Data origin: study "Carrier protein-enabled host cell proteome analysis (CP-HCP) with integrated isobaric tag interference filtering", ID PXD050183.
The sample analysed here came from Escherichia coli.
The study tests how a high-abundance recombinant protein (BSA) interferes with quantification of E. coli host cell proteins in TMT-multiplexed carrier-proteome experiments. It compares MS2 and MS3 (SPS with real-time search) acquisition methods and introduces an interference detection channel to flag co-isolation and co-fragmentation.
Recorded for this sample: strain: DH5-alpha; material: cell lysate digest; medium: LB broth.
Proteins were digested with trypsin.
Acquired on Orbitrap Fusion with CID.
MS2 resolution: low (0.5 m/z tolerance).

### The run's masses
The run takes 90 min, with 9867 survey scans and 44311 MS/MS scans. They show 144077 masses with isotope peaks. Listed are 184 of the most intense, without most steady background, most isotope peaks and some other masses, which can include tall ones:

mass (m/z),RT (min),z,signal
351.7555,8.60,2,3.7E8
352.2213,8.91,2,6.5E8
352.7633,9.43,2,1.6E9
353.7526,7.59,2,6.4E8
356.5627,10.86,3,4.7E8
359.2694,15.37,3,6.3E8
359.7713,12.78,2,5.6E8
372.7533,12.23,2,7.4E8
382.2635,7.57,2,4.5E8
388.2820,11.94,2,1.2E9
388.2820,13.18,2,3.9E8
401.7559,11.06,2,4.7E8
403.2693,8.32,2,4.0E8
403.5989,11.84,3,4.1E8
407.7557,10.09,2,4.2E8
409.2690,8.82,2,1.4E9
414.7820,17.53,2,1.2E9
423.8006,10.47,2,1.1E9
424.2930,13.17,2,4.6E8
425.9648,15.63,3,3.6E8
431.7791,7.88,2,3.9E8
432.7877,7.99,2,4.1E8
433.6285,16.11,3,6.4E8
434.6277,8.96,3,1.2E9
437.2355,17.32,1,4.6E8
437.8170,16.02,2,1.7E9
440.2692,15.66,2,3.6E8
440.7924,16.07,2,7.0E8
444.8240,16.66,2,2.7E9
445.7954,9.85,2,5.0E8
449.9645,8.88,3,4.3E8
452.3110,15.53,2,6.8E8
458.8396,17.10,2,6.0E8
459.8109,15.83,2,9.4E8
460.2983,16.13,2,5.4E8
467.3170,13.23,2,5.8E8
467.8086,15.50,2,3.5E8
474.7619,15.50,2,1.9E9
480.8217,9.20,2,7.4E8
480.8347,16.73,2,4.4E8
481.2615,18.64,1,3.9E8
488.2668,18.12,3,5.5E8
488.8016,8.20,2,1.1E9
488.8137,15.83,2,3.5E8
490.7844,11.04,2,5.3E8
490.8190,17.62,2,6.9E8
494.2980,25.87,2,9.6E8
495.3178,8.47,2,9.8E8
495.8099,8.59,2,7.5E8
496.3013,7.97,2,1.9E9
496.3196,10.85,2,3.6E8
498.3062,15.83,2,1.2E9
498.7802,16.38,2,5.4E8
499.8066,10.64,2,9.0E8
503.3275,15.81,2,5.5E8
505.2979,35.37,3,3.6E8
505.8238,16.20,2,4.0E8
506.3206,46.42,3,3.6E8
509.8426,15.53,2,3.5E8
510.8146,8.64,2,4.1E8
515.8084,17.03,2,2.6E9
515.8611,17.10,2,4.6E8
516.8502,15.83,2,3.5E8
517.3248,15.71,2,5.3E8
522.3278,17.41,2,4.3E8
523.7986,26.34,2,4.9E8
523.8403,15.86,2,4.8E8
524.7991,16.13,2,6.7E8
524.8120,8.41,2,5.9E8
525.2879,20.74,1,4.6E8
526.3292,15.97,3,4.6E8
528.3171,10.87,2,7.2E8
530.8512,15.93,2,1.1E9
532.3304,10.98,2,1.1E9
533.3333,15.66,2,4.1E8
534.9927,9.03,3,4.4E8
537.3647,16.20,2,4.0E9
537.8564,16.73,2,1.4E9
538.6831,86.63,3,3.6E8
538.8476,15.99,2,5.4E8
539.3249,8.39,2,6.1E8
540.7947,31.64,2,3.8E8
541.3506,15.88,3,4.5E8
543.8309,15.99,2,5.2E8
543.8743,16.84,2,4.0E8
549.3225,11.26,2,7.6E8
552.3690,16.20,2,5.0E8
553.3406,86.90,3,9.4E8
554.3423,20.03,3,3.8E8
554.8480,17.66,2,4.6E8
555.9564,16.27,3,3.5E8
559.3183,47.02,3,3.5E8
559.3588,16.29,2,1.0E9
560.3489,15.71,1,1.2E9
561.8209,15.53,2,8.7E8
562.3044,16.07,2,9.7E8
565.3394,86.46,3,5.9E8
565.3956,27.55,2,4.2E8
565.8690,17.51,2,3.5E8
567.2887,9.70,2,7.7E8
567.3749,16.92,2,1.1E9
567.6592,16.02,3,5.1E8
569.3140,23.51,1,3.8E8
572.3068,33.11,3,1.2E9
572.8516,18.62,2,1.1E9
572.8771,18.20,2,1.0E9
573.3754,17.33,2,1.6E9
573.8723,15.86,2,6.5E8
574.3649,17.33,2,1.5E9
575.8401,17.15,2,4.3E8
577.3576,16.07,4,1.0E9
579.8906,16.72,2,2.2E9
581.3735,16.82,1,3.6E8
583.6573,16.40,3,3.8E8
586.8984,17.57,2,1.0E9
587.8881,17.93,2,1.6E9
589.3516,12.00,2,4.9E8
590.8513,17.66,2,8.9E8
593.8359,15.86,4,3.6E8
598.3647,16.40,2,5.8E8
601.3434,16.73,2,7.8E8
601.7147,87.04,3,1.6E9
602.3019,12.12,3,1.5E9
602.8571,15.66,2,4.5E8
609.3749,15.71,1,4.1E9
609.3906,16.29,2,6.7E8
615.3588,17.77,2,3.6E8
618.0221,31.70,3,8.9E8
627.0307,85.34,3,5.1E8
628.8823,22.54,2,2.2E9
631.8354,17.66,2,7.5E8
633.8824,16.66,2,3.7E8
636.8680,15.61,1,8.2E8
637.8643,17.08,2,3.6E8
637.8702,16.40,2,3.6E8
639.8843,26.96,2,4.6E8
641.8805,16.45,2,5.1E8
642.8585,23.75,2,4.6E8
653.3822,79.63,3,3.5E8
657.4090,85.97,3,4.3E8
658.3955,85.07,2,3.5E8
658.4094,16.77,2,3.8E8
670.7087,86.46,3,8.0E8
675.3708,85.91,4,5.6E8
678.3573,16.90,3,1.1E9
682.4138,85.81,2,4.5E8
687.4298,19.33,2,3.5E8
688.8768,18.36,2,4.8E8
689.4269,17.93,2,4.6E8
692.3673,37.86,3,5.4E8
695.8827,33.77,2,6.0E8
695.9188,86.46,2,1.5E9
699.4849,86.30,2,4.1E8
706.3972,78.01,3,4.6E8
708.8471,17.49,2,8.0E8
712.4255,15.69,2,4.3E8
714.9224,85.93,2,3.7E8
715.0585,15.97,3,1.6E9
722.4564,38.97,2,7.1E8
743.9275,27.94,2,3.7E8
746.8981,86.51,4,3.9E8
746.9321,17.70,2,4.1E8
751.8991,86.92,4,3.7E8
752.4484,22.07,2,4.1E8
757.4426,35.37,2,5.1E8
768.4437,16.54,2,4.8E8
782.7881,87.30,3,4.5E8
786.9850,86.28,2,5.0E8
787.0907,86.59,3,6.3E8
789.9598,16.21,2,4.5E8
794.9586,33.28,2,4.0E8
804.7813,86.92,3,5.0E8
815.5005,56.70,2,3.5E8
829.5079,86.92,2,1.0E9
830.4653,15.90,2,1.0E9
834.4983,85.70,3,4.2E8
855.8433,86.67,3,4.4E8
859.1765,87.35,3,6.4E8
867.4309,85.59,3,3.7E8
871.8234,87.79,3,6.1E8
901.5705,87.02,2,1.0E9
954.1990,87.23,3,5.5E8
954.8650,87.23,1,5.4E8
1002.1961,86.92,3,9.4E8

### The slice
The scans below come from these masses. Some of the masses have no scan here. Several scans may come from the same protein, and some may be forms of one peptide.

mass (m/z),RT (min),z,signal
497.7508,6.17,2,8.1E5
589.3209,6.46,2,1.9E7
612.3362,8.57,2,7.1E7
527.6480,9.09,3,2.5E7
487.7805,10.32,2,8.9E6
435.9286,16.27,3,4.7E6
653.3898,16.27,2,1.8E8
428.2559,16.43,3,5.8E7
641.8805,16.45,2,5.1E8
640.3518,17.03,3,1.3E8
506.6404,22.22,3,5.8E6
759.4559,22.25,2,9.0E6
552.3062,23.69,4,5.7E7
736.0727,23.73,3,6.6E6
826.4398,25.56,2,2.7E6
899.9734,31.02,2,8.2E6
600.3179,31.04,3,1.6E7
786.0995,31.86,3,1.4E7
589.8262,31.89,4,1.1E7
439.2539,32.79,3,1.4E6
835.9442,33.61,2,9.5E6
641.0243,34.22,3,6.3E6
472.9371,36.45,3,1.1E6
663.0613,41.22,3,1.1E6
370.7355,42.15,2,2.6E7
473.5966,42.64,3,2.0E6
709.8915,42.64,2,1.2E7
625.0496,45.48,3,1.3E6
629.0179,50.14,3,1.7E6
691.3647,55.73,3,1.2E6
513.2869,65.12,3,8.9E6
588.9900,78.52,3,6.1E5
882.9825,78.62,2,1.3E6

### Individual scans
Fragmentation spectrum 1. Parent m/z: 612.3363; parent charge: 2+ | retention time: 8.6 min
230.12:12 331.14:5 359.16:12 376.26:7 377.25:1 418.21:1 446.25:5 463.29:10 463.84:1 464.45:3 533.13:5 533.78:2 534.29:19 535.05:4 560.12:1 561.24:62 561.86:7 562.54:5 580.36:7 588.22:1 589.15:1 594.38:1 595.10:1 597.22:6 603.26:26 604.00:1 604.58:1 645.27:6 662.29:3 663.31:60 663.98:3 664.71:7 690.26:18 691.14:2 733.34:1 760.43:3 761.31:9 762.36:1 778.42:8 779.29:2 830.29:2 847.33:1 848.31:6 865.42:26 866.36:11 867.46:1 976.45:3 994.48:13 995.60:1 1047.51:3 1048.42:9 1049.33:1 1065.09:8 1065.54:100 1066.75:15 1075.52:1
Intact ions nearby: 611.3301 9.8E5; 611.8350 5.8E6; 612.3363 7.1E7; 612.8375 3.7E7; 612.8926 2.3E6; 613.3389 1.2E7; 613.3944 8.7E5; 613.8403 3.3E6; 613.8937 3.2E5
Peak labels: 376.26 -> y1 +K(+229.16), 463.29 -> y2 +S, 534.29 -> y3 +A, 663.31 -> y4 +E, 778.42 -> y5 +D, 865.42 -> y6 +S, 359.16 -> b1 +(+229.16)-E, 561.24 -> b3 +SD, 690.26 -> b4 +E, 761.31 -> b5 +A, 848.31 -> b6 +S, 645.27 -> y4-18, 760.43 -> y5-18, 830.29 -> b6-18, 331.14 -> a1, 418.21 -> a2, 533.13 -> a3, 662.29 -> a4, 603.26 -> prec-18^2, 377.25 -> y1 13C, 691.14 -> b4 13C, 762.36 -> b5 13C, 779.29 -> y5 13C, 866.36 -> y6 13C
Call: (+229.16)-ESDEASK(+229.16) 99%
Protein: Chaperone protein ClpB (clpB, P63285)

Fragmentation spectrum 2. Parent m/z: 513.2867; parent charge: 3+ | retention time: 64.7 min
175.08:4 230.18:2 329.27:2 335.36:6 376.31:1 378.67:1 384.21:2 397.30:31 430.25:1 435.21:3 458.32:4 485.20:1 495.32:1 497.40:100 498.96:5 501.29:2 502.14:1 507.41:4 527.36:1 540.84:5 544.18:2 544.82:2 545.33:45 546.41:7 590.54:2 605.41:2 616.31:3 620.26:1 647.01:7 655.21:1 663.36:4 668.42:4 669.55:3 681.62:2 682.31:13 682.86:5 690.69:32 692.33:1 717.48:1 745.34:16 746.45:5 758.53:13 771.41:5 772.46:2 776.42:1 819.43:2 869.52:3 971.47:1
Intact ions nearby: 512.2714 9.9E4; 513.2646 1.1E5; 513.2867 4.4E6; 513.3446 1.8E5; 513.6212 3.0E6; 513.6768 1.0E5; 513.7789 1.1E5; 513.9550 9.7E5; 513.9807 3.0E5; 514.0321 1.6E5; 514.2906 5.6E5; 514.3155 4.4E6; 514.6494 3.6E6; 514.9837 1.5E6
Peak labels: 175.08 -> y1 +R, 458.32 -> y4 +VLA, 771.41 -> y7 +IAE, 497.40 -> y9^2 +AE(+21.98), 545.33 -> b3 +(+229.16)-VTD, 616.31 -> b4 +A, 540.84 -> b8^2, 647.01 -> b10^2 +VL, 682.31 -> b11^2 +A, 507.41 -> prec-18^3, 546.41 -> b3 13C, 772.46 -> y7 13C
Call: (+229.16)-VTDAEIAEVLAR with a sodium ion in place of a proton (+21.982 Da) (unlocalised) 90%
Protein: Chaperone protein ClpB (clpB, P63285)

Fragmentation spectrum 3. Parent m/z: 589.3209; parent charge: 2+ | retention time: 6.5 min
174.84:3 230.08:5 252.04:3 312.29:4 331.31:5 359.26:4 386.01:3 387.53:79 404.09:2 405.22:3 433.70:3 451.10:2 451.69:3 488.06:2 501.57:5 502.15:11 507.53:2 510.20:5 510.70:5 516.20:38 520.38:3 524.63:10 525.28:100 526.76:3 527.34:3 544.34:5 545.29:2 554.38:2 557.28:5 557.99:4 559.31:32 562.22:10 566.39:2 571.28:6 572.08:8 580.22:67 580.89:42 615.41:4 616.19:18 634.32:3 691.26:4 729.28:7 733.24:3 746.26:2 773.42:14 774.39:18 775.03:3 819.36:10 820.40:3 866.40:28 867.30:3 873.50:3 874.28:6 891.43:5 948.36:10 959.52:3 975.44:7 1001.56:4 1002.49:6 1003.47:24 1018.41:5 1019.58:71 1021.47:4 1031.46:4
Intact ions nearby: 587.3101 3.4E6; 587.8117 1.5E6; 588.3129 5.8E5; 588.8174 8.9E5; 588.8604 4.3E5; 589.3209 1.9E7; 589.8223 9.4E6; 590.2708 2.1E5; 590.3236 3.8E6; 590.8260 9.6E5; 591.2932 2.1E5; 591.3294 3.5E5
Peak labels: 562.22 -> y4, 691.26 -> y5 +E, 819.36 -> y6 +Q, 359.26 -> b1 +(+229.16)-E, 616.19 -> b3 +QE, 729.28 -> b4 +L, 866.40 -> b5 +H, 1003.47 -> b6 +H, 502.15 -> b6^2, 975.44 -> a6, 580.22 -> prec-18^2, 820.40 -> y6 13C, 867.30 -> b5 13C
Call: (+229.16)-EQELHHR 95%
Protein: Chaperone protein ClpB (clpB, P63285)

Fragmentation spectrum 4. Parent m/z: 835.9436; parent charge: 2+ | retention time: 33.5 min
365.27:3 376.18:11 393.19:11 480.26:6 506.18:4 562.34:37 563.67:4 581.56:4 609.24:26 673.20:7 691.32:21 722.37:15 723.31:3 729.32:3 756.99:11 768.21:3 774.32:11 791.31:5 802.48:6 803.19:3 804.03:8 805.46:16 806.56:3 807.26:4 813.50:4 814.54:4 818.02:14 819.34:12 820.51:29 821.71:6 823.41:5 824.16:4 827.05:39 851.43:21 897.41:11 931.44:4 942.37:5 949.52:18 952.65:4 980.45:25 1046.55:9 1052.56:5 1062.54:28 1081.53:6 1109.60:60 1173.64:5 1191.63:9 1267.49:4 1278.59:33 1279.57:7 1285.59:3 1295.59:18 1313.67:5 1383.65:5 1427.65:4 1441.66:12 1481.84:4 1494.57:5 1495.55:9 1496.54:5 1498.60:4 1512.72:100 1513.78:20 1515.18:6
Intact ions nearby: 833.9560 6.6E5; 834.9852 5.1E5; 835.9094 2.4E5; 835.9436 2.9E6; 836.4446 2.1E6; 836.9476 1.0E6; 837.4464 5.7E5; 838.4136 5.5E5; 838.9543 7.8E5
Peak labels: 376.18 -> y1 +K(+229.16), 562.34 -> y2 +W, 691.32 -> y3 +E, 820.51 -> y4 +E, 949.52 -> y5 +E, 1062.54 -> y6 +L, 1191.63 -> y7 +E, 1278.59 -> y8 +S, 393.19 -> b1 +(+229.16)-Y, 480.26 -> b2 +S, 609.24 -> b3 +E, 722.37 -> b4 +L, 851.43 -> b5 +E, 980.45 -> b6 +E, 1109.60 -> b7 +E, 1295.59 -> b8 +W, 802.48 -> y4-18, 931.44 -> y5-18, 1173.64 -> y7-18, 365.27 -> a1, 823.41 -> a5, 1081.53 -> a7, 1267.49 -> a8, 827.05 -> prec-18^2, 723.31 -> b4 13C, 1279.57 -> y8 13C
Call: (+229.16)-YSELEEEWK(+229.16) 99%
Protein: Chaperone protein ClpB (clpB, P63285)

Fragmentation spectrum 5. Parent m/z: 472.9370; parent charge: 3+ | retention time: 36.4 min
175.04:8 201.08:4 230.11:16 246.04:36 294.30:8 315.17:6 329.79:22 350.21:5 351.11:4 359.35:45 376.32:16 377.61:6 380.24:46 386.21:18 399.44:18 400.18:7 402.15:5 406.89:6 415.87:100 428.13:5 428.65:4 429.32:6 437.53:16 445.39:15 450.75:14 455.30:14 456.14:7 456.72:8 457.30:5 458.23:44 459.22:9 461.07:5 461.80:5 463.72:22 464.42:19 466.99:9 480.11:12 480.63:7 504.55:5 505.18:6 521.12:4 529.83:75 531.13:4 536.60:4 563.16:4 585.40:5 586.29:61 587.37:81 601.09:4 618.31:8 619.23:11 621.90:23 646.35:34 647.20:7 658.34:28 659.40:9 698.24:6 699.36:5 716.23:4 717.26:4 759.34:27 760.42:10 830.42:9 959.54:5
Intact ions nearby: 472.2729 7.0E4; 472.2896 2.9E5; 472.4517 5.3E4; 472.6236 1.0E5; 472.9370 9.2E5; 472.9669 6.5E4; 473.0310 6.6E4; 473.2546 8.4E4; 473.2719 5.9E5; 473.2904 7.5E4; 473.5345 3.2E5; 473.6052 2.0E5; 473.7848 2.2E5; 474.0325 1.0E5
Compared with scan 2, the neutral mass is about 121.05 Da lighter. Shared peaks include scan 2's y1 and y4. Moved by the same mass, divided by the ion's charge: that scan's b8^2 to 480.11 (b7^2 here), b10^2 to 586.29 (b9^2 here), b11^2 to 621.90 (b10^2 here).
Peak labels: 175.04 -> y1 +R, 246.04 -> y2 +A, 359.35 -> y3 +L, 458.23 -> y4 +V, 587.37 -> y5 +E, 294.30 -> y5^2, 658.34 -> y6 +A, 329.79 -> y6^2, 386.21 -> y7^2 +I, 450.75 -> y8^2 +E, 646.35 -> b4, 759.34 -> b5 +I, 380.24 -> b5^2, 830.42 -> b6 +A, 415.87 -> b6^2, 959.54 -> b7 +E, 480.11 -> b7^2, 529.83 -> b8^2 +V, 586.29 -> b9^2 +L, 621.90 -> b10^2 +A, 428.13 -> b2-18, 466.99 -> prec-18^3, 459.22 -> y4 13C, 647.20 -> b4 13C, 659.40 -> y6 13C, 760.42 -> b5 13C
Call: (+229.16)-TDAEIAEVLAR 99%
Protein: Chaperone protein ClpB (clpB, P63285)

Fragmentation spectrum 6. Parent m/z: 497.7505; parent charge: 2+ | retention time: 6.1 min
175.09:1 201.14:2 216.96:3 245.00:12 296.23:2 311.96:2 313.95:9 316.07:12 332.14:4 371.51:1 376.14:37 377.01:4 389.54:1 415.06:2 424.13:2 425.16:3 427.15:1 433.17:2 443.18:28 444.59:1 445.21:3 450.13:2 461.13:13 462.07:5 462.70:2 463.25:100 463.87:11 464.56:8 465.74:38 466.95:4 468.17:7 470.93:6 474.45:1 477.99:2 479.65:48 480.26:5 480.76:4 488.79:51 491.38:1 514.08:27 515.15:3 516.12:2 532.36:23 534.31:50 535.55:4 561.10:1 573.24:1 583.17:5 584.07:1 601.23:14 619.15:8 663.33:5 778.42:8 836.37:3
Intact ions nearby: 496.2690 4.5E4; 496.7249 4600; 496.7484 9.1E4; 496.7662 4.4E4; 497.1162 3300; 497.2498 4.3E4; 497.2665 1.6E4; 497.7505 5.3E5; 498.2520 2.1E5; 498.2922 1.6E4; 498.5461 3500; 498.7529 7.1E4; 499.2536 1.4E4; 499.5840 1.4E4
Compared with scan 1, this peptide measures about 229.17 Da lighter. The peaks in common include scan 1's y1, y2, y3, y4 and y5. Shifted by that mass: that scan's b4 to 461.13, b6 to 619.15.
Peak labels: 376.14 -> y1 +K(+229.16), 463.25 -> y2 +S, 534.31 -> y3 +A, 663.33 -> y4 +E, 778.42 -> y5 +D, 216.96 -> b2 +ES, 461.13 -> b4 +DE, 619.15 -> b6 +AS, 445.21 -> y2-18, 313.95 -> b3-18, 443.18 -> b4-18, 514.08 -> b5-18, 601.23 -> b6-18, 488.79 -> prec-18^2, 377.01 -> y1 13C, 462.07 -> b4 13C
Call: ESDEASK(+229.16) 99%
Protein: Chaperone protein ClpB (clpB, P63285)

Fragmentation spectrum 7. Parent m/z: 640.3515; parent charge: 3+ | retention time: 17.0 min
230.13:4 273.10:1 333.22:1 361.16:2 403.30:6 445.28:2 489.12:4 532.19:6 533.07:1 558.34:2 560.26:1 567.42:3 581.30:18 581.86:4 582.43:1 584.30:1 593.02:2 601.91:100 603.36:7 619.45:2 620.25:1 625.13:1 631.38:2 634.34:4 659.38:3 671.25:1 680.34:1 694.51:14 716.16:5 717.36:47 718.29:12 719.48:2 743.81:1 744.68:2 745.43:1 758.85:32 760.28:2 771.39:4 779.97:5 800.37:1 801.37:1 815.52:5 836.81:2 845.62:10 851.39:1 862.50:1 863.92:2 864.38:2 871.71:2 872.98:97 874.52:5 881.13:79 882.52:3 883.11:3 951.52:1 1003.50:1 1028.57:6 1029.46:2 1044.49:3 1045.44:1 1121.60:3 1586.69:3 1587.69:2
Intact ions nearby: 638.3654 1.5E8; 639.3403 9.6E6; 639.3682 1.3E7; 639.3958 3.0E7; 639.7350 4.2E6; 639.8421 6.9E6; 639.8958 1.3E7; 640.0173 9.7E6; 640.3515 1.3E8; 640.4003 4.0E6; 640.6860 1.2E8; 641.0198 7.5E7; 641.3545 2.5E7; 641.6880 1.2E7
Peak labels: 403.30 -> y3 +LDR, 532.19 -> y4 +E, 601.91 -> y8^2, 659.38 -> y9^2 +D, 716.16 -> y10^2 +I, 779.97 -> y11^2 +Q, 361.16 -> b1 +(+229.16)-M, 489.12 -> b2 +Q, 717.36 -> b4 +ID, 581.30 -> b6^2 +SK(+229.16), 694.51 -> b8^2 +PE, 758.85 -> b9^2 +E, 815.52 -> b10^2 +L, 872.98 -> b11^2 +D, 593.02 -> y8-18^2, 634.34 -> prec-18^3, 533.07 -> y4 13C, 718.29 -> b4 13C
Call: (+229.16)-MQIDSK(+229.16)PEELDR 99%
Protein: Chaperone protein ClpB (clpB, P63285)

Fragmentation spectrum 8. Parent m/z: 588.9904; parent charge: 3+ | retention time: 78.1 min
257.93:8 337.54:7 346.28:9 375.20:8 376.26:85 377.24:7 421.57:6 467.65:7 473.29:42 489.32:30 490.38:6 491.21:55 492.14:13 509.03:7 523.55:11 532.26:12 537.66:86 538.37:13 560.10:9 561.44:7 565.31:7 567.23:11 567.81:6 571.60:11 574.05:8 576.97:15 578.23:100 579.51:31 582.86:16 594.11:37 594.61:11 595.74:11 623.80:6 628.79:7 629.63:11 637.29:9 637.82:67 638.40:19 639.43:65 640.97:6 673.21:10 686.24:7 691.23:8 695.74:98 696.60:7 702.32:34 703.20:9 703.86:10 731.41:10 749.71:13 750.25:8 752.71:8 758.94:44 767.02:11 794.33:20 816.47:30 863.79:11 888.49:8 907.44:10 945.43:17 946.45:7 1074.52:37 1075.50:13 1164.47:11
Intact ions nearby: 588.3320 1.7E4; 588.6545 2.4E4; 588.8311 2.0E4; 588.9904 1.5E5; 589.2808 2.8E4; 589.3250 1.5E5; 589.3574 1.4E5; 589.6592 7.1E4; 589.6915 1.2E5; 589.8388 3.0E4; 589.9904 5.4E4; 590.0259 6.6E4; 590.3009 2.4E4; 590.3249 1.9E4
Peak labels: 376.26 -> y1 +K(+229.16), 491.21 -> y2 +D, 578.23 -> y3 +S, 691.23 -> y4 +L, 346.28 -> y4^2, 532.26 -> y7^2 +NEE, 702.32 -> b4, 816.47 -> b5 +N, 945.43 -> b6 +E, 473.29 -> b6^2, 1074.52 -> b7 +E, 537.66 -> b7^2, 594.11 -> b8^2 +L, 637.82 -> b9^2 +S, 695.74 -> b10^2 +D, 628.79 -> b9-18^2, 686.24 -> b10-18^2, 377.24 -> y1 13C, 492.14 -> y2 13C, 703.20 -> b4 13C, 946.45 -> b6 13C, 1075.50 -> b7 13C
Call: (+229.16)-LDMLNEELSDK(+229.16) 99%
Protein: Chaperone protein ClpB (clpB, P63285)

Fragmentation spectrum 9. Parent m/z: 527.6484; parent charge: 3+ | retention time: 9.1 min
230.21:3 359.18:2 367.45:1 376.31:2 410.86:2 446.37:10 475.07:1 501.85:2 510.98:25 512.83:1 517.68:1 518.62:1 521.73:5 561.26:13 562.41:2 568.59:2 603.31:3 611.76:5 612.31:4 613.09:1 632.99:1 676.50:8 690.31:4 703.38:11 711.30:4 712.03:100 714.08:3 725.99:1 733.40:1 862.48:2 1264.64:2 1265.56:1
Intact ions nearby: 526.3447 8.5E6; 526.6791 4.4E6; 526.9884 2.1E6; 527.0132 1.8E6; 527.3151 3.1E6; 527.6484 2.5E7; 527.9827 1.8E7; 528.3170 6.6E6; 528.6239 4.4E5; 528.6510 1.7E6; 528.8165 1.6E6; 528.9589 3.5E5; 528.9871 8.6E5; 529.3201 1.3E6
Relative to scan 1, the neutral mass is about 357.27 Da heavier. Shared peaks include scan 1's b1, b3, b4 and y1.
Peak labels: 376.31 -> y1 +K(+229.16), 510.98 -> y5^2, 611.76 -> y7^2 +SD, 359.18 -> b1 +(+229.16)-E, 561.26 -> b3 +SD, 690.31 -> b4 +E, 501.85 -> y5-18^2, 446.37 -> y4^2 or b2, 521.73 -> prec-18^3, 562.41 -> b3 13C
Call: (+229.16)-ESDEASK(+229.16)K(+229.16) 99%
Protein: Chaperone protein ClpB (clpB, P63285)

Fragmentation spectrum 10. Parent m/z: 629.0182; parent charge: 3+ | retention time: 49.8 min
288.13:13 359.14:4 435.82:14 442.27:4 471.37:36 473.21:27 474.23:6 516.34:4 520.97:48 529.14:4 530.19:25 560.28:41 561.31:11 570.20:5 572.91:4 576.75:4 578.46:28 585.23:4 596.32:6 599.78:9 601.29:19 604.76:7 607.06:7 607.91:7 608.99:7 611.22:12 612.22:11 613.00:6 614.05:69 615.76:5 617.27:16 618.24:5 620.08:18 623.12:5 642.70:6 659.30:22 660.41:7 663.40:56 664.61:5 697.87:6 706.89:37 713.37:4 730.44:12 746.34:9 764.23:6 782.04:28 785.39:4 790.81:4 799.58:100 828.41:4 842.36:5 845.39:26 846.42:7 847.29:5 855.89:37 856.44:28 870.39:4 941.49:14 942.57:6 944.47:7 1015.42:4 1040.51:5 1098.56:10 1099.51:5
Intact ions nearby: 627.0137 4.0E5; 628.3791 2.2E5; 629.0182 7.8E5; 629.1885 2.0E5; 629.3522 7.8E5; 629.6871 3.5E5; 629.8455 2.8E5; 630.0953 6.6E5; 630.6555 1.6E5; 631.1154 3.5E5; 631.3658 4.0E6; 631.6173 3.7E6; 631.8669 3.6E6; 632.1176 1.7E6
Peak labels: 288.13 -> y2 +IR, 359.14 -> y3 +A, 473.21 -> y4 +N, 560.28 -> y5 +S, 659.30 -> y6 +V, 730.44 -> y7 +A, 845.39 -> y8 +D, 944.47 -> y9 +V, 1015.42 -> y10 +A, 572.91 -> y11^2 +E, 442.27 -> b2 +(+229.16)-VI, 870.39 -> b6, 435.82 -> b6^2, 941.49 -> b7 +A, 1040.51 -> b8 +V, 520.97 -> b8^2, 578.46 -> b9^2 +D, 614.05 -> b10^2 +A, 663.40 -> b11^2 +V, 706.89 -> b12^2 +S, 799.58 -> b14^2 +NA, 855.89 -> b15^2 +I, 828.41 -> y8-17, 604.76 -> b10-18^2, 697.87 -> b12-18^2, 471.37 -> a3, 474.23 -> y4 13C, 561.31 -> y5 13C, 660.41 -> y6 13C, 846.42 -> y8 13C, 942.57 -> b7 13C
Call: (+229.16)-VIGQNEAVDAVSNAIR 99%
Protein: Chaperone protein ClpB (clpB, P63285)

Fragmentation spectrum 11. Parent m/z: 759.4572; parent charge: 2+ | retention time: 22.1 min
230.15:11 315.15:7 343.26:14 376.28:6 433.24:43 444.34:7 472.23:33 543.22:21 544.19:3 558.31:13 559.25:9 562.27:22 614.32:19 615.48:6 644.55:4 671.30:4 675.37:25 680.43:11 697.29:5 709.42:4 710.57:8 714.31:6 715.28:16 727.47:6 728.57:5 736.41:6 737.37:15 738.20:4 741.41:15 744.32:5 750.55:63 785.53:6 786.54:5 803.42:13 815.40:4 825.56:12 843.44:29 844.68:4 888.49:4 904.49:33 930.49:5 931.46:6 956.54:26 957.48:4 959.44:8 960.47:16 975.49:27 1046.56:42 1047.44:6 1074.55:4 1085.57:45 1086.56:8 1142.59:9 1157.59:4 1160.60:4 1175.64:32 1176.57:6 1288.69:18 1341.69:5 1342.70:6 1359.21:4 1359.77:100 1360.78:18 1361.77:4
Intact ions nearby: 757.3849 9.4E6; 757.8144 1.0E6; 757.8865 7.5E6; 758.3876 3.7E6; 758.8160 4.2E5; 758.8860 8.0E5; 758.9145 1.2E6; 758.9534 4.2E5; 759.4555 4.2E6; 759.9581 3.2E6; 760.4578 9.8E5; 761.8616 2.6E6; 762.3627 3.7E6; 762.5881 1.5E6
Peak labels: 376.28 -> y1 +K(+229.16), 433.24 -> y2 +G, 562.27 -> y3 +E, 675.37 -> y4 +L, 803.42 -> y5 +Q, 904.49 -> y6 +T, 975.49 -> y7 +A, 1046.56 -> y8 +A, 1175.64 -> y9 +E, 343.26 -> b1 +(+229.16)-L, 472.23 -> b2 +E, 543.22 -> b3 +A, 614.32 -> b4 +A, 715.28 -> b5 +T, 843.44 -> b6 +Q, 956.54 -> b7 +L, 1085.57 -> b8 +E, 1142.59 -> b9 +G, 785.53 -> y5-18, 1157.59 -> y9-18, 697.29 -> b5-18, 825.56 -> b6-18, 315.15 -> a1, 444.34 -> a2, 815.40 -> a6, 750.55 -> prec-18^2, 615.48 -> b4 13C, 1047.44 -> y8 13C, 1086.56 -> b8 13C, 1176.57 -> y9 13C
Call: (+229.16)-LEAATQLEGK(+229.16) 99%
Protein: Chaperone protein ClpB (clpB, P63285)

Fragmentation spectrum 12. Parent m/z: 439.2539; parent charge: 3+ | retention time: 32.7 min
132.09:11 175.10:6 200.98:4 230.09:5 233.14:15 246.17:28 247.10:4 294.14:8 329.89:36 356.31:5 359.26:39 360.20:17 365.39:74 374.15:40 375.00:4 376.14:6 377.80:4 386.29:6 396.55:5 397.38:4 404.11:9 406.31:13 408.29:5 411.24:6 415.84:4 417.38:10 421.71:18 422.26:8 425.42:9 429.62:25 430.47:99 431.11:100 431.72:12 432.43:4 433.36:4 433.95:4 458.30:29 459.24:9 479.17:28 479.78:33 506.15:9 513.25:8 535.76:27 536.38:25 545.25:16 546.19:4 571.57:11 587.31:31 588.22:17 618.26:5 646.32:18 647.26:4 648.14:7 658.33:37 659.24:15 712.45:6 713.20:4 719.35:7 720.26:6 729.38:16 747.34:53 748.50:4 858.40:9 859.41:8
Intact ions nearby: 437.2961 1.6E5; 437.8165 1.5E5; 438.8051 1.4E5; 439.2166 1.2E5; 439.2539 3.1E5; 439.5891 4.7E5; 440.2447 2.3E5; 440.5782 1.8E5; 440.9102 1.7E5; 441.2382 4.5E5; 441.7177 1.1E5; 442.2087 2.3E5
Relative to scan 5, the neutral mass is about 101.05 Da lighter. The peaks in common include that scan's y1, y2, y3, y4, y5, y5^2, y6^2 and y7^2. Moved by the same mass, divided by the ion's charge: scan 5's b4 to 545.25 (b3 here), b6 to 729.38 (b5 here), b6^2 to 365.39 (b5^2 here), b7 to 858.40 (b6 here), b7^2 to 429.62 (b6^2 here).
Peak labels: 175.10 -> y1 +R, 246.17 -> y2 +A, 359.26 -> y3 +L, 458.30 -> y4 +V, 587.31 -> y5 +E, 294.14 -> y5^2, 329.89 -> y6^2 +A, 386.29 -> y7^2 +I, 545.25 -> b3 +(+229.16)-DAE, 729.38 -> b5 +IA, 365.39 -> b5^2, 858.40 -> b6 +E, 429.62 -> b6^2, 479.17 -> b7^2 +V, 535.76 -> b8^2 +L, 571.57 -> b9^2 +A, 356.31 -> b5-18^2, 658.33 -> y6 or b4, 459.24 -> y4 13C, 546.19 -> b3 13C
Call: (+229.16)-DAEIAEVLAR 99%
Protein: Chaperone protein ClpB (clpB, P63285)

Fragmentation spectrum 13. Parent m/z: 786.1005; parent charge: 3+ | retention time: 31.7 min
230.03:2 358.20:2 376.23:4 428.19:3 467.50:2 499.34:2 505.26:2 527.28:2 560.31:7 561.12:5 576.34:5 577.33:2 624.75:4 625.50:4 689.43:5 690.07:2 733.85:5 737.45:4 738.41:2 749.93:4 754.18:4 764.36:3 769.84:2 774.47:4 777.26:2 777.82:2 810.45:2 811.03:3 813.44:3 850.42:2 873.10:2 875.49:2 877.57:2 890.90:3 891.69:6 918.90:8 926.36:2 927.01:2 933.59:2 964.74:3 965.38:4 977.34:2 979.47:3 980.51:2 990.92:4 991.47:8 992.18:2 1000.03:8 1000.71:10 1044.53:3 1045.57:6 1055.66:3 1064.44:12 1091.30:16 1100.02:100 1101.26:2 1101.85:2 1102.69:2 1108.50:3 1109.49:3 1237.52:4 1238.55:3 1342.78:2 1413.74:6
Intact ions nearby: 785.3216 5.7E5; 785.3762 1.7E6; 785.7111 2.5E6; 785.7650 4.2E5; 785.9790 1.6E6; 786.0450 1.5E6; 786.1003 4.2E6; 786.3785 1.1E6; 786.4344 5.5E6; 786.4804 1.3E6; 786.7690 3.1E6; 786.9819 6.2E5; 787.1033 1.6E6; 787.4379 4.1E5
Peak labels: 376.23 -> y1 +K(+229.16), 576.34 -> y3 +AE, 560.31 -> y5^2 +WK(+229.16), 624.75 -> y6^2 +E, 689.43 -> y7^2 +E, 754.18 -> y8^2 +E, 1000.03 -> y12^2, 737.45 -> b4, 850.42 -> b5 +L, 979.47 -> b6 +E, 1108.50 -> b7 +E, 1237.52 -> b8 +E, 890.90 -> b10^2 +WK(+229.16), 926.36 -> b11^2 +A, 1091.30 -> b7-17, 577.33 -> y3 13C, 738.41 -> b4 13C, 980.51 -> b6 13C, 1238.55 -> b8 13C
Call: (+229.16)-QYSELEEEWK(+229.16)AEK(+229.16) 99%
Protein: Chaperone protein ClpB (clpB, P63285)

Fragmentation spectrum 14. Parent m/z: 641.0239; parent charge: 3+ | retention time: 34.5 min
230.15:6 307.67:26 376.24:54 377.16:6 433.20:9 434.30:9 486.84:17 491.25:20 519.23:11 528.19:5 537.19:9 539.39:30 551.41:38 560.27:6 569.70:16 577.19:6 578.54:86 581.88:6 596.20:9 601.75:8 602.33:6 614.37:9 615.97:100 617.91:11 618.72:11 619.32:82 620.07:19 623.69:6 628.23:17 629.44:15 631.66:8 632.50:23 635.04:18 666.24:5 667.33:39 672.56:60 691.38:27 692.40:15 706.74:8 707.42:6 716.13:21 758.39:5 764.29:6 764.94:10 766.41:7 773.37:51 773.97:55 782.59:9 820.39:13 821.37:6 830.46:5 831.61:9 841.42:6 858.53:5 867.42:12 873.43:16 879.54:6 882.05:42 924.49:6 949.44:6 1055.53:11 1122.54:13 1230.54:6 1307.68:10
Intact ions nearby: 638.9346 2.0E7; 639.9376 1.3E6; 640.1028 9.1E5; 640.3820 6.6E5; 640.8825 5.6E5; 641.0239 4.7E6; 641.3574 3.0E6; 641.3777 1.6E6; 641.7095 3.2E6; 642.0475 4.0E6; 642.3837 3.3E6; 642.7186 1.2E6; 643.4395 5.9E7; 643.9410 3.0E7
Relative to scan 8, the neutral mass is about 156.10 Da heavier. Shared peaks include that scan's y1, y2, y3 and y4. Shifted by that mass, divided by the ion's charge: scan 8's b4 to 858.53 (b5 here), b6^2 to 551.41 (b7^2 here), b7 to 1230.54 (b8 here), b7^2 to 615.97 (b8^2 here), b8^2 to 672.56 (b9^2 here).
Peak labels: 376.24 -> y1 +K(+229.16), 491.25 -> y2 +D, 578.54 -> y3 +S, 691.38 -> y4 +L, 820.39 -> y5 +E, 949.44 -> y6 +E, 1307.68 -> y9 +MLN, 614.37 -> b3 +(+229.16)-RLD, 307.67 -> b3^2, 858.53 -> b5 +ML, 486.84 -> b6^2 +N, 551.41 -> b7^2 +E, 1230.54 -> b8 +E, 615.97 -> b8^2, 672.56 -> b9^2 +L, 716.13 -> b10^2 +S, 773.37 -> b11^2 +D, 560.27 -> y3-18, 596.20 -> b3-18, 841.42 -> b5-17, 764.29 -> b11-18^2, 830.46 -> a5, 635.04 -> prec-18^3, 377.16 -> y1 13C, 692.40 -> y4 13C, 821.37 -> y5 13C
Call: (+229.16)-RLDMLNEELSDK(+229.16) 99%
Protein: Chaperone protein ClpB (clpB, P63285)

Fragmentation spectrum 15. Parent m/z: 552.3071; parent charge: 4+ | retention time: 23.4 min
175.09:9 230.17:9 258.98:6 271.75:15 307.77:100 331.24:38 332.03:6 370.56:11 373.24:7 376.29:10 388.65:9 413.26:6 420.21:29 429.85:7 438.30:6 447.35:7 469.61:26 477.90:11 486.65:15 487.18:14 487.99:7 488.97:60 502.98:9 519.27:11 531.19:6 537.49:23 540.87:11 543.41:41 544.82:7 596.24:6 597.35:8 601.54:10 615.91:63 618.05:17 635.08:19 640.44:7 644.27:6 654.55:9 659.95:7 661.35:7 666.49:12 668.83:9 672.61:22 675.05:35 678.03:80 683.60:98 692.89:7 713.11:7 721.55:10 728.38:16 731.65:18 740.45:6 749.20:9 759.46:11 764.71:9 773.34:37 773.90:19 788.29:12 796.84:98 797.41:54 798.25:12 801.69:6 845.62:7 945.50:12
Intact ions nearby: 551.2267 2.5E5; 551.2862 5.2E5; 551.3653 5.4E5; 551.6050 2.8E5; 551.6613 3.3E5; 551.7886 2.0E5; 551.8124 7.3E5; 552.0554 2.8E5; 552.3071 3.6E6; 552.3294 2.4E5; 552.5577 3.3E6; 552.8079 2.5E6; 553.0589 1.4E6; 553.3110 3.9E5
Against scan 14, this peptide measures about 285.15 Da heavier. Recurring here: that scan's b3^2, b8^2, b9^2 and b11^2. Moved by the same mass: scan 14's y1 to 661.35 (y3 here).
Peak labels: 175.09 -> y1 +R, 661.35 -> y3 +K(+229.16)E, 331.24 -> y3^2, 488.97 -> y6^2 +LSD, 618.05 -> y8^2 +EE, 675.05 -> y9^2 +N, 731.65 -> y10^2 +L, 796.84 -> y11^2 +M, 307.77 -> b3^2 +(+229.16)-RLD, 373.24 -> b4^2 +M, 429.85 -> b5^2 +L, 615.91 -> b8^2 +NEE, 672.61 -> b9^2 +L, 773.34 -> b11^2 +SD, 678.03 -> b13^3 +K(+229.16)E, 759.46 -> y4-17, 597.35 -> b3-17, 728.38 -> b4-17
Call: (+229.16)-RLDMLNEELSDK(+229.16)ER 99%
Protein: Chaperone protein ClpB (clpB, P63285)

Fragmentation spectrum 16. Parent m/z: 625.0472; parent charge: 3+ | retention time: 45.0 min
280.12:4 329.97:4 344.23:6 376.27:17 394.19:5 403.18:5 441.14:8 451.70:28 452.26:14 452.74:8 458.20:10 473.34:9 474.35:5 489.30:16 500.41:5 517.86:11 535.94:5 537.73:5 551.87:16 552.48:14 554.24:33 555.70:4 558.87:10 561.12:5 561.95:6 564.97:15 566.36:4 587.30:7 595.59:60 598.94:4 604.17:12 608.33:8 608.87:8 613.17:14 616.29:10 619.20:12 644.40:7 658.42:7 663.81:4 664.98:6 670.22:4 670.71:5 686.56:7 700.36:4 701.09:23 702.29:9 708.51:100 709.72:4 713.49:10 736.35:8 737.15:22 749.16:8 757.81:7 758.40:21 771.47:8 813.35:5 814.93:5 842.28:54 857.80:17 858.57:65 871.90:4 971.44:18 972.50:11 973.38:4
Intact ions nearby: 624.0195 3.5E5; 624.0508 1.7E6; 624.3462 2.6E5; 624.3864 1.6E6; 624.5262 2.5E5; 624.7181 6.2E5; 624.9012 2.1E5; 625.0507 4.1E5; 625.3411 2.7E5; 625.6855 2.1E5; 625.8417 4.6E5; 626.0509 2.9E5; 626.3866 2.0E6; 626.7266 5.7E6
Against scan 5, the neutral mass is about 456.33 Da heavier. The peaks in common include scan 5's y4 and y6^2. Moved by the same mass, divided by the ion's charge: that scan's b5^2 to 608.33 (b7^2 here), b7^2 to 708.51 (b9^2 here), b8^2 to 758.40 (b10^2 here).
Peak labels: 458.20 -> y4, 329.97 -> y6^2 +AE, 771.47 -> y7 +I, 971.44 -> y9 +AE, 686.56 -> b2 +(+229.16)-K(+229.16)V, 451.70 -> b4^2 +TD, 551.87 -> b6^2 +AE, 608.33 -> b7^2 +I, 708.51 -> b9^2 +AE, 758.40 -> b10^2 +V, 619.20 -> prec-18^3, 972.50 -> y9 13C
Call: (+229.16)-K(+229.16)VTDAEIAEVLAR 99%
Protein: Chaperone protein ClpB (clpB, P63285)

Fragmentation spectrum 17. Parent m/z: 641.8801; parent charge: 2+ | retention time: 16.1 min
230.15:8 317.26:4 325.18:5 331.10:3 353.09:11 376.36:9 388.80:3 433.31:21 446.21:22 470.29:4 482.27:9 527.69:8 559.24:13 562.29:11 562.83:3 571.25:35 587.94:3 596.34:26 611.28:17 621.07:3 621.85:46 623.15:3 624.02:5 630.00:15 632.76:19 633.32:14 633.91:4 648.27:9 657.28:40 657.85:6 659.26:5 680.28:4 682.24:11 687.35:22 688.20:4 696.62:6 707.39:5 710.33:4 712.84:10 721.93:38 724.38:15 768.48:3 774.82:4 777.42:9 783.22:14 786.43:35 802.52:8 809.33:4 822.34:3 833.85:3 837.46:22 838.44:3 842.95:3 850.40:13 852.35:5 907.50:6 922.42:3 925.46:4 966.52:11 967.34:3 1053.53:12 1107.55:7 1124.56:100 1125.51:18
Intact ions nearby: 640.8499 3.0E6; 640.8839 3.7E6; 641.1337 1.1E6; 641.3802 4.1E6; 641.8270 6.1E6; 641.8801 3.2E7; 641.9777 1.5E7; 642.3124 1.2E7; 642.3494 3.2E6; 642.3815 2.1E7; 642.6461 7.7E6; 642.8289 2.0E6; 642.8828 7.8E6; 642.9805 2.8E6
Peak labels: 376.36 -> y1 +K(+229.16), 433.31 -> y2 +G, 596.34 -> y3 +Y, 724.38 -> y4 +Q, 837.46 -> y5 +L, 966.52 -> y6 +E, 317.26 -> b1 +(+229.16)-S, 446.21 -> b2 +E, 559.24 -> b3 +L, 687.35 -> b4 +Q, 850.40 -> b5 +Y, 907.50 -> b6 +G, 707.39 -> y4-17, 632.76 -> prec-18^2, 688.20 -> b4 13C, 838.44 -> y5 13C, 967.34 -> y6 13C
Call: (+229.16)-SELQYGK(+229.16) 99%
Protein: Chaperone protein ClpB (clpB, P63285)

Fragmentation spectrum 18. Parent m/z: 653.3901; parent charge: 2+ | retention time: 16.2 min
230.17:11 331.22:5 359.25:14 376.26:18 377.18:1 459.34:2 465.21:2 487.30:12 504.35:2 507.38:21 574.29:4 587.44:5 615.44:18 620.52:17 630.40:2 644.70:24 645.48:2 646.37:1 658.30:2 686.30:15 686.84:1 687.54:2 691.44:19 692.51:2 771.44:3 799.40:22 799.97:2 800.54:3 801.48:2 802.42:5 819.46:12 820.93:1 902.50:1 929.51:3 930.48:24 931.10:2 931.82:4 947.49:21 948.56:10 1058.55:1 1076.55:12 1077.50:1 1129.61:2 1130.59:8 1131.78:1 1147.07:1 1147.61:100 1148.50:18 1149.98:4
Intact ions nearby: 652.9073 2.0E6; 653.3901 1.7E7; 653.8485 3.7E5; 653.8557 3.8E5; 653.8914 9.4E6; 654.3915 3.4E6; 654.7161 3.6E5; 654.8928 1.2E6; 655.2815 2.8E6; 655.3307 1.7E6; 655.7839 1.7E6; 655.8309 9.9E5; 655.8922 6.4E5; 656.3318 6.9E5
Peak labels: 376.26 -> y1 +K(+229.16), 507.38 -> y2 +M, 620.52 -> y3 +L, 691.44 -> y4 +A, 819.46 -> y5 +Q, 947.49 -> y6 +Q, 359.25 -> b1 +(+229.16)-E, 487.30 -> b2 +Q, 615.44 -> b3 +Q, 686.30 -> b4 +A, 799.40 -> b5 +L, 930.48 -> b6 +M, 802.42 -> y5-17, 929.51 -> y6-18, 331.22 -> a1, 459.34 -> a2, 587.44 -> a3, 771.44 -> a5, 644.70 -> prec-18^2, 377.18 -> y1 13C, 692.51 -> y4 13C, 948.56 -> y6 13C
Call: (+229.16)-EQQALMK(+229.16) 99%
Protein: Chaperone protein ClpB (clpB, P63285)

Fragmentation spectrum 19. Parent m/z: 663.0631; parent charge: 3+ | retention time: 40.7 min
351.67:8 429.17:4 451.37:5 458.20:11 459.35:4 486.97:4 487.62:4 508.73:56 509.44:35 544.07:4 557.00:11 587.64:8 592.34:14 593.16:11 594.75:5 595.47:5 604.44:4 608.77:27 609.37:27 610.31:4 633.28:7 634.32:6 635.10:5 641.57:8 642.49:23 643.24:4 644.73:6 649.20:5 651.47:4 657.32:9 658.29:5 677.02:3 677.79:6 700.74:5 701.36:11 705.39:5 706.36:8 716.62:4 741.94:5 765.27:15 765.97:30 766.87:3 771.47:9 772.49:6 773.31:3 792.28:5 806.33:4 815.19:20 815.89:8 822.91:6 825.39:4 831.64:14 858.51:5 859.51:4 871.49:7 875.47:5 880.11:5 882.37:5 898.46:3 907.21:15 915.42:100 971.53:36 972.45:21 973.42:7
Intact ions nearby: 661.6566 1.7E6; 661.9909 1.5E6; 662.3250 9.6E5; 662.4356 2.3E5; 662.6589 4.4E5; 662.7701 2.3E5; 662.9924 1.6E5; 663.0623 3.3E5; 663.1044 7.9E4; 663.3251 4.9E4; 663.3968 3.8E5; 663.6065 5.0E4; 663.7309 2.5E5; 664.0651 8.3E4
Against scan 16, this peptide measures about 114.05 Da heavier. Recurring here: that scan's y4, y7 and y9. Moved by the same mass, divided by the ion's charge: that scan's b4^2 to 508.73 (b5^2 here), b6^2 to 608.77 (b7^2 here), b9^2 to 765.27 (b10^2 here), b10^2 to 815.19 (b11^2 here).
Peak labels: 458.20 -> y4, 771.47 -> y7 +IAE, 971.53 -> y9 +AE, 701.36 -> b2 +(+229.16)-NK(+229.16), 508.73 -> b5^2 +VTD, 608.77 -> b7^2 +AE, 765.27 -> b10^2 +IAE, 815.19 -> b11^2 +V, 907.21 -> b13^2 +LA, 657.32 -> prec-18^3, 459.35 -> y4 13C, 972.45 -> y9 13C
Call: (+229.16)-NK(+229.16)VTDAEIAEVLAR 99%
Protein: Chaperone protein ClpB (clpB, P63285)

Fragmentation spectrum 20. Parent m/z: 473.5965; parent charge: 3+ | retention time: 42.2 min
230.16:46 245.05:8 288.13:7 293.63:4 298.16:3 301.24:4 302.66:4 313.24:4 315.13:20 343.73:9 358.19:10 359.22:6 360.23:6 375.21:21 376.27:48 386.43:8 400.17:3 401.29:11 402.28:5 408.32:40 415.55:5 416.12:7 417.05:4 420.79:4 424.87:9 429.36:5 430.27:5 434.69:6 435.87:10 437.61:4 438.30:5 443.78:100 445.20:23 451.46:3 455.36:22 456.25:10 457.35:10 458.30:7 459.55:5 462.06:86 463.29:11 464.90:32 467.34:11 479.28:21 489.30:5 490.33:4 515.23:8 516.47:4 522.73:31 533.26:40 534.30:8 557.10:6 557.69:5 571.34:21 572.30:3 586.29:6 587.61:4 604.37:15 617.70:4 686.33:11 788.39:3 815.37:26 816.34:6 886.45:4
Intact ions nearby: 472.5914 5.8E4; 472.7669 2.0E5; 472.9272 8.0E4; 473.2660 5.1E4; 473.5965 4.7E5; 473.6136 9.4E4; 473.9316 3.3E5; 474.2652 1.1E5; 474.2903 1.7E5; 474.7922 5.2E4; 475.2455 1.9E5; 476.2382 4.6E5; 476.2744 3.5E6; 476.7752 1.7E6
Peak labels: 288.13 -> y2 +IR, 375.21 -> y3 +S, 462.06 -> y4 +S, 533.26 -> y5 +A, 604.37 -> y6 +A, 302.66 -> y6^2, 424.87 -> y8^2 +DE, 571.34 -> b3 +(+229.16)-DLI, 686.33 -> b4 +D, 343.73 -> b4^2, 815.37 -> b5 +E, 408.32 -> b5^2, 886.45 -> b6 +A, 443.78 -> b6^2, 479.28 -> b7^2 +A, 522.73 -> b8^2 +S, 445.20 -> y4-17, 515.23 -> y5-18, 586.29 -> y6-18, 430.27 -> a2, 358.19 -> y3-17 or y7-18^2, 534.30 -> y5 13C, 572.30 -> b3 13C, 816.34 -> b5 13C
Call: (+229.16)-DLIDEAASSIR 99%
Protein: Chaperone protein ClpB (clpB, P63285)

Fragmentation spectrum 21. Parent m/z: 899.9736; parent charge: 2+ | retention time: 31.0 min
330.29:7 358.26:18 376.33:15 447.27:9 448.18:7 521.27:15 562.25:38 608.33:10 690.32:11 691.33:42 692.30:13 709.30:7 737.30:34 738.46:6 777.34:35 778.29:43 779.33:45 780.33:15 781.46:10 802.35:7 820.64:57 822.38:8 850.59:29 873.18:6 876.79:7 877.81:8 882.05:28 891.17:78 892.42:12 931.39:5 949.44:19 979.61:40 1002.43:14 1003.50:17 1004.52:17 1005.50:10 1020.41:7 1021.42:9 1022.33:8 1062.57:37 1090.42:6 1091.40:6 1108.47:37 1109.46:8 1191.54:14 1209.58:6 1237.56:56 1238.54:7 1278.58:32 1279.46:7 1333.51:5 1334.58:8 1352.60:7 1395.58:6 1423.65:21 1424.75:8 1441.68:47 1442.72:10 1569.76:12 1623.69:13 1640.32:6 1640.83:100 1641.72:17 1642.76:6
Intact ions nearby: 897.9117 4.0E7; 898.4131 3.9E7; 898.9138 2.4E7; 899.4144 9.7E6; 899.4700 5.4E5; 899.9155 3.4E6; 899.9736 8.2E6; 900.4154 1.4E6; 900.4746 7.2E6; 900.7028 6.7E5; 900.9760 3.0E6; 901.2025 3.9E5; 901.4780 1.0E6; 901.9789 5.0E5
Against scan 4, the neutral mass is about 128.06 Da heavier. Recurring here: scan 4's y1, y2, y3, y4, y5, y6, y7 and y8. Shifted by that mass: that scan's b1 to 521.27 (b2 here), b2 to 608.33 (b3 here), b3 to 737.30 (b4 here), b4 to 850.59 (b5 here), b5 to 979.61 (b6 here).
Peak labels: 376.33 -> y1 +K(+229.16), 562.25 -> y2 +W, 691.33 -> y3 +E, 820.64 -> y4 +E, 949.44 -> y5 +E, 1062.57 -> y6 +L, 1191.54 -> y7 +E, 1278.58 -> y8 +S, 1441.68 -> y9 +Y, 358.26 -> b1 +(+229.16)-Q, 521.27 -> b2 +Y, 608.33 -> b3 +S, 737.30 -> b4 +E, 850.59 -> b5 +L, 979.61 -> b6 +E, 1108.47 -> b7 +E, 1237.56 -> b8 +E, 1423.65 -> b9 +W, 802.35 -> y4-18, 931.39 -> y5-18, 1090.42 -> b7-18, 330.29 -> a1, 709.30 -> a4, 822.38 -> a5, 1209.58 -> a8, 1395.58 -> a9, 891.17 -> prec-18^2, 692.30 -> y3 13C, 738.46 -> b4 13C, 1109.46 -> b7 13C, 1238.54 -> b8 13C, 1279.46 -> y8 13C, 1442.72 -> y9 13C
Call: (+229.16)-QYSELEEEWK(+229.16) 99%
Protein: Chaperone protein ClpB (clpB, P63285)

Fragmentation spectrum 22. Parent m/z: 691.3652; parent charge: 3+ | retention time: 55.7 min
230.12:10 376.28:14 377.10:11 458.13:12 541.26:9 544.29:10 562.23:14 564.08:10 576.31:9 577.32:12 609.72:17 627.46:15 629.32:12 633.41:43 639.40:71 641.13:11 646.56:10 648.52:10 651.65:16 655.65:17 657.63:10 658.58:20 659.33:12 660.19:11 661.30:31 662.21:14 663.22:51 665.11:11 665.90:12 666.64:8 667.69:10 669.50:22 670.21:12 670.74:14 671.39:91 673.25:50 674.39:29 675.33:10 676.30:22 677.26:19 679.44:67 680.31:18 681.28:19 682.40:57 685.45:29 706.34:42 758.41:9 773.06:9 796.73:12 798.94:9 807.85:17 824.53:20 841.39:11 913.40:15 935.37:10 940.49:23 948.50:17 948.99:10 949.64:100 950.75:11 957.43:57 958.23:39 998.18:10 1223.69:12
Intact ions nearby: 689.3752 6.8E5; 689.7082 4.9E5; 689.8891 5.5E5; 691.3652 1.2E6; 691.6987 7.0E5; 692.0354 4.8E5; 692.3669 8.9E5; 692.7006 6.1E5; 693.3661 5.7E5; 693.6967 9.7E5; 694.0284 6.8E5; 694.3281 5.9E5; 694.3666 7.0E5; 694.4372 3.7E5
Peak labels: no assignments
Call: no reliable match

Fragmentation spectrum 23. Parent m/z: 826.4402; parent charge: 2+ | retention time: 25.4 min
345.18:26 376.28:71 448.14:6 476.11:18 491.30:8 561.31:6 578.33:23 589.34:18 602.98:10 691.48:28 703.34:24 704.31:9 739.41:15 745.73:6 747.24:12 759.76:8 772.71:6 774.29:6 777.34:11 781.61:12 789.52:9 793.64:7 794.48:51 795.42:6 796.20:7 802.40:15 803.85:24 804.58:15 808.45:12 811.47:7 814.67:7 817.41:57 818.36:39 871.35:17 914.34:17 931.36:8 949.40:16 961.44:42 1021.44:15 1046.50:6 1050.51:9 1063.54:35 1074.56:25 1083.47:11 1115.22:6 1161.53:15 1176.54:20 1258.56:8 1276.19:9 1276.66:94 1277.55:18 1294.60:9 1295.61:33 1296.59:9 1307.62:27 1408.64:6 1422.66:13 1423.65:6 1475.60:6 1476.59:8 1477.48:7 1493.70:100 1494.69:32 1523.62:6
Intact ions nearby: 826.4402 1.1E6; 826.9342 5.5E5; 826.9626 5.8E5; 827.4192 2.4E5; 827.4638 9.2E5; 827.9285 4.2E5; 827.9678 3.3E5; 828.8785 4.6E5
Relative to scan 8, the neutral mass is about 113.08 Da lighter. Recurring here: that scan's y1, y2, y3 and y4. Shifted by that mass: that scan's b4 to 589.34 (b3 here), b5 to 703.34 (b4 here), b7 to 961.44 (b6 here).
Peak labels: 376.28 -> y1 +K(+229.16), 491.30 -> y2 +D, 578.33 -> y3 +S, 691.48 -> y4 +L, 949.40 -> y6 +EE, 1063.54 -> y7 +N, 1176.54 -> y8 +L, 1307.62 -> y9 +M, 345.18 -> b1 +(+229.16)-D, 476.11 -> b2 +M, 589.34 -> b3 +L, 703.34 -> b4 +N, 961.44 -> b6 +EE, 1074.56 -> b7 +L, 1161.53 -> b8 +S, 1276.66 -> b9 +D, 802.40 -> y5-18, 931.36 -> y6-18, 1258.56 -> b9-18, 448.14 -> a2, 817.41 -> prec-18^2, 704.31 -> b4 13C, 1277.55 -> b9 13C
Call: (+229.16)-DMLNEELSDK(+229.16) 99%
Protein: Chaperone protein ClpB (clpB, P63285)

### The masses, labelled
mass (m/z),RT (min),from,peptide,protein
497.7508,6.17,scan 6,ESDEASK(+229.16),clpB
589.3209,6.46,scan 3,(+229.16)-EQELHHR,clpB
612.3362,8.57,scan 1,(+229.16)-ESDEASK(+229.16),clpB
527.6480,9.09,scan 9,(+229.16)-ESDEASK(+229.16)K(+229.16),clpB
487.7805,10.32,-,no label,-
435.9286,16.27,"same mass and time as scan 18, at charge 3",(+229.16)-EQQALMK(+229.16),clpB
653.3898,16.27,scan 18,(+229.16)-EQQALMK(+229.16),clpB
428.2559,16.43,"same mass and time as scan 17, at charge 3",(+229.16)-SELQYGK(+229.16),clpB
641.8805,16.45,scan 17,(+229.16)-SELQYGK(+229.16),clpB
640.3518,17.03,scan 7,(+229.16)-MQIDSK(+229.16)PEELDR,clpB
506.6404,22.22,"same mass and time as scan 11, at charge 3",(+229.16)-LEAATQLEGK(+229.16),clpB
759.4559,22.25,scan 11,(+229.16)-LEAATQLEGK(+229.16),clpB
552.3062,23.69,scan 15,(+229.16)-RLDMLNEELSDK(+229.16)ER,clpB
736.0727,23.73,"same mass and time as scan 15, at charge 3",(+229.16)-RLDMLNEELSDK(+229.16)ER,clpB
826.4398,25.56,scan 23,(+229.16)-DMLNEELSDK(+229.16),clpB
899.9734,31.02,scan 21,(+229.16)-QYSELEEEWK(+229.16),clpB
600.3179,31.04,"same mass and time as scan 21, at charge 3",(+229.16)-QYSELEEEWK(+229.16),clpB
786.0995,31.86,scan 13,(+229.16)-QYSELEEEWK(+229.16)AEK(+229.16),clpB
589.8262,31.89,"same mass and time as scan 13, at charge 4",(+229.16)-QYSELEEEWK(+229.16)AEK(+229.16),clpB
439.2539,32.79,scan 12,(+229.16)-DAEIAEVLAR,clpB
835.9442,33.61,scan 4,(+229.16)-YSELEEEWK(+229.16),clpB
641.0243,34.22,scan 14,(+229.16)-RLDMLNEELSDK(+229.16),clpB
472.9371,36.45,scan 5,(+229.16)-TDAEIAEVLAR,clpB
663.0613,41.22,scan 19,(+229.16)-NK(+229.16)VTDAEIAEVLAR,clpB
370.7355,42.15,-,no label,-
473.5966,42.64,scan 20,(+229.16)-DLIDEAASSIR,clpB
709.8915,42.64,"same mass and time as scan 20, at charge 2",(+229.16)-DLIDEAASSIR,clpB
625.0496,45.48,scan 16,(+229.16)-K(+229.16)VTDAEIAEVLAR,clpB
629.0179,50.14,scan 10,(+229.16)-VIGQNEAVDAVSNAIR,clpB
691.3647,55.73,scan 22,no label,-
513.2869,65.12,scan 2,"(+229.16)-VTDAEIAEVLAR plus a sodium ion in place of a proton (+21.982 Da), site not determined",clpB
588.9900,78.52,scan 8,(+229.16)-LDMLNEELSDK(+229.16),clpB
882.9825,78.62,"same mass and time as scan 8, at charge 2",(+229.16)-LDMLNEELSDK(+229.16),clpB

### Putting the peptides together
- Scans 1, 2, 3, 4, 5, 6, 7, 8, 9, 10, 11, 12, 13, 14, 15, 16, 17, 18, 19, 20, 21 and 23: 21 peptides of Chaperone protein ClpB (clpB, P63285). These scans cover residues 392-414, 425-466, 499-505, 513-522, 529-542 and 563-585 of its 857 residues.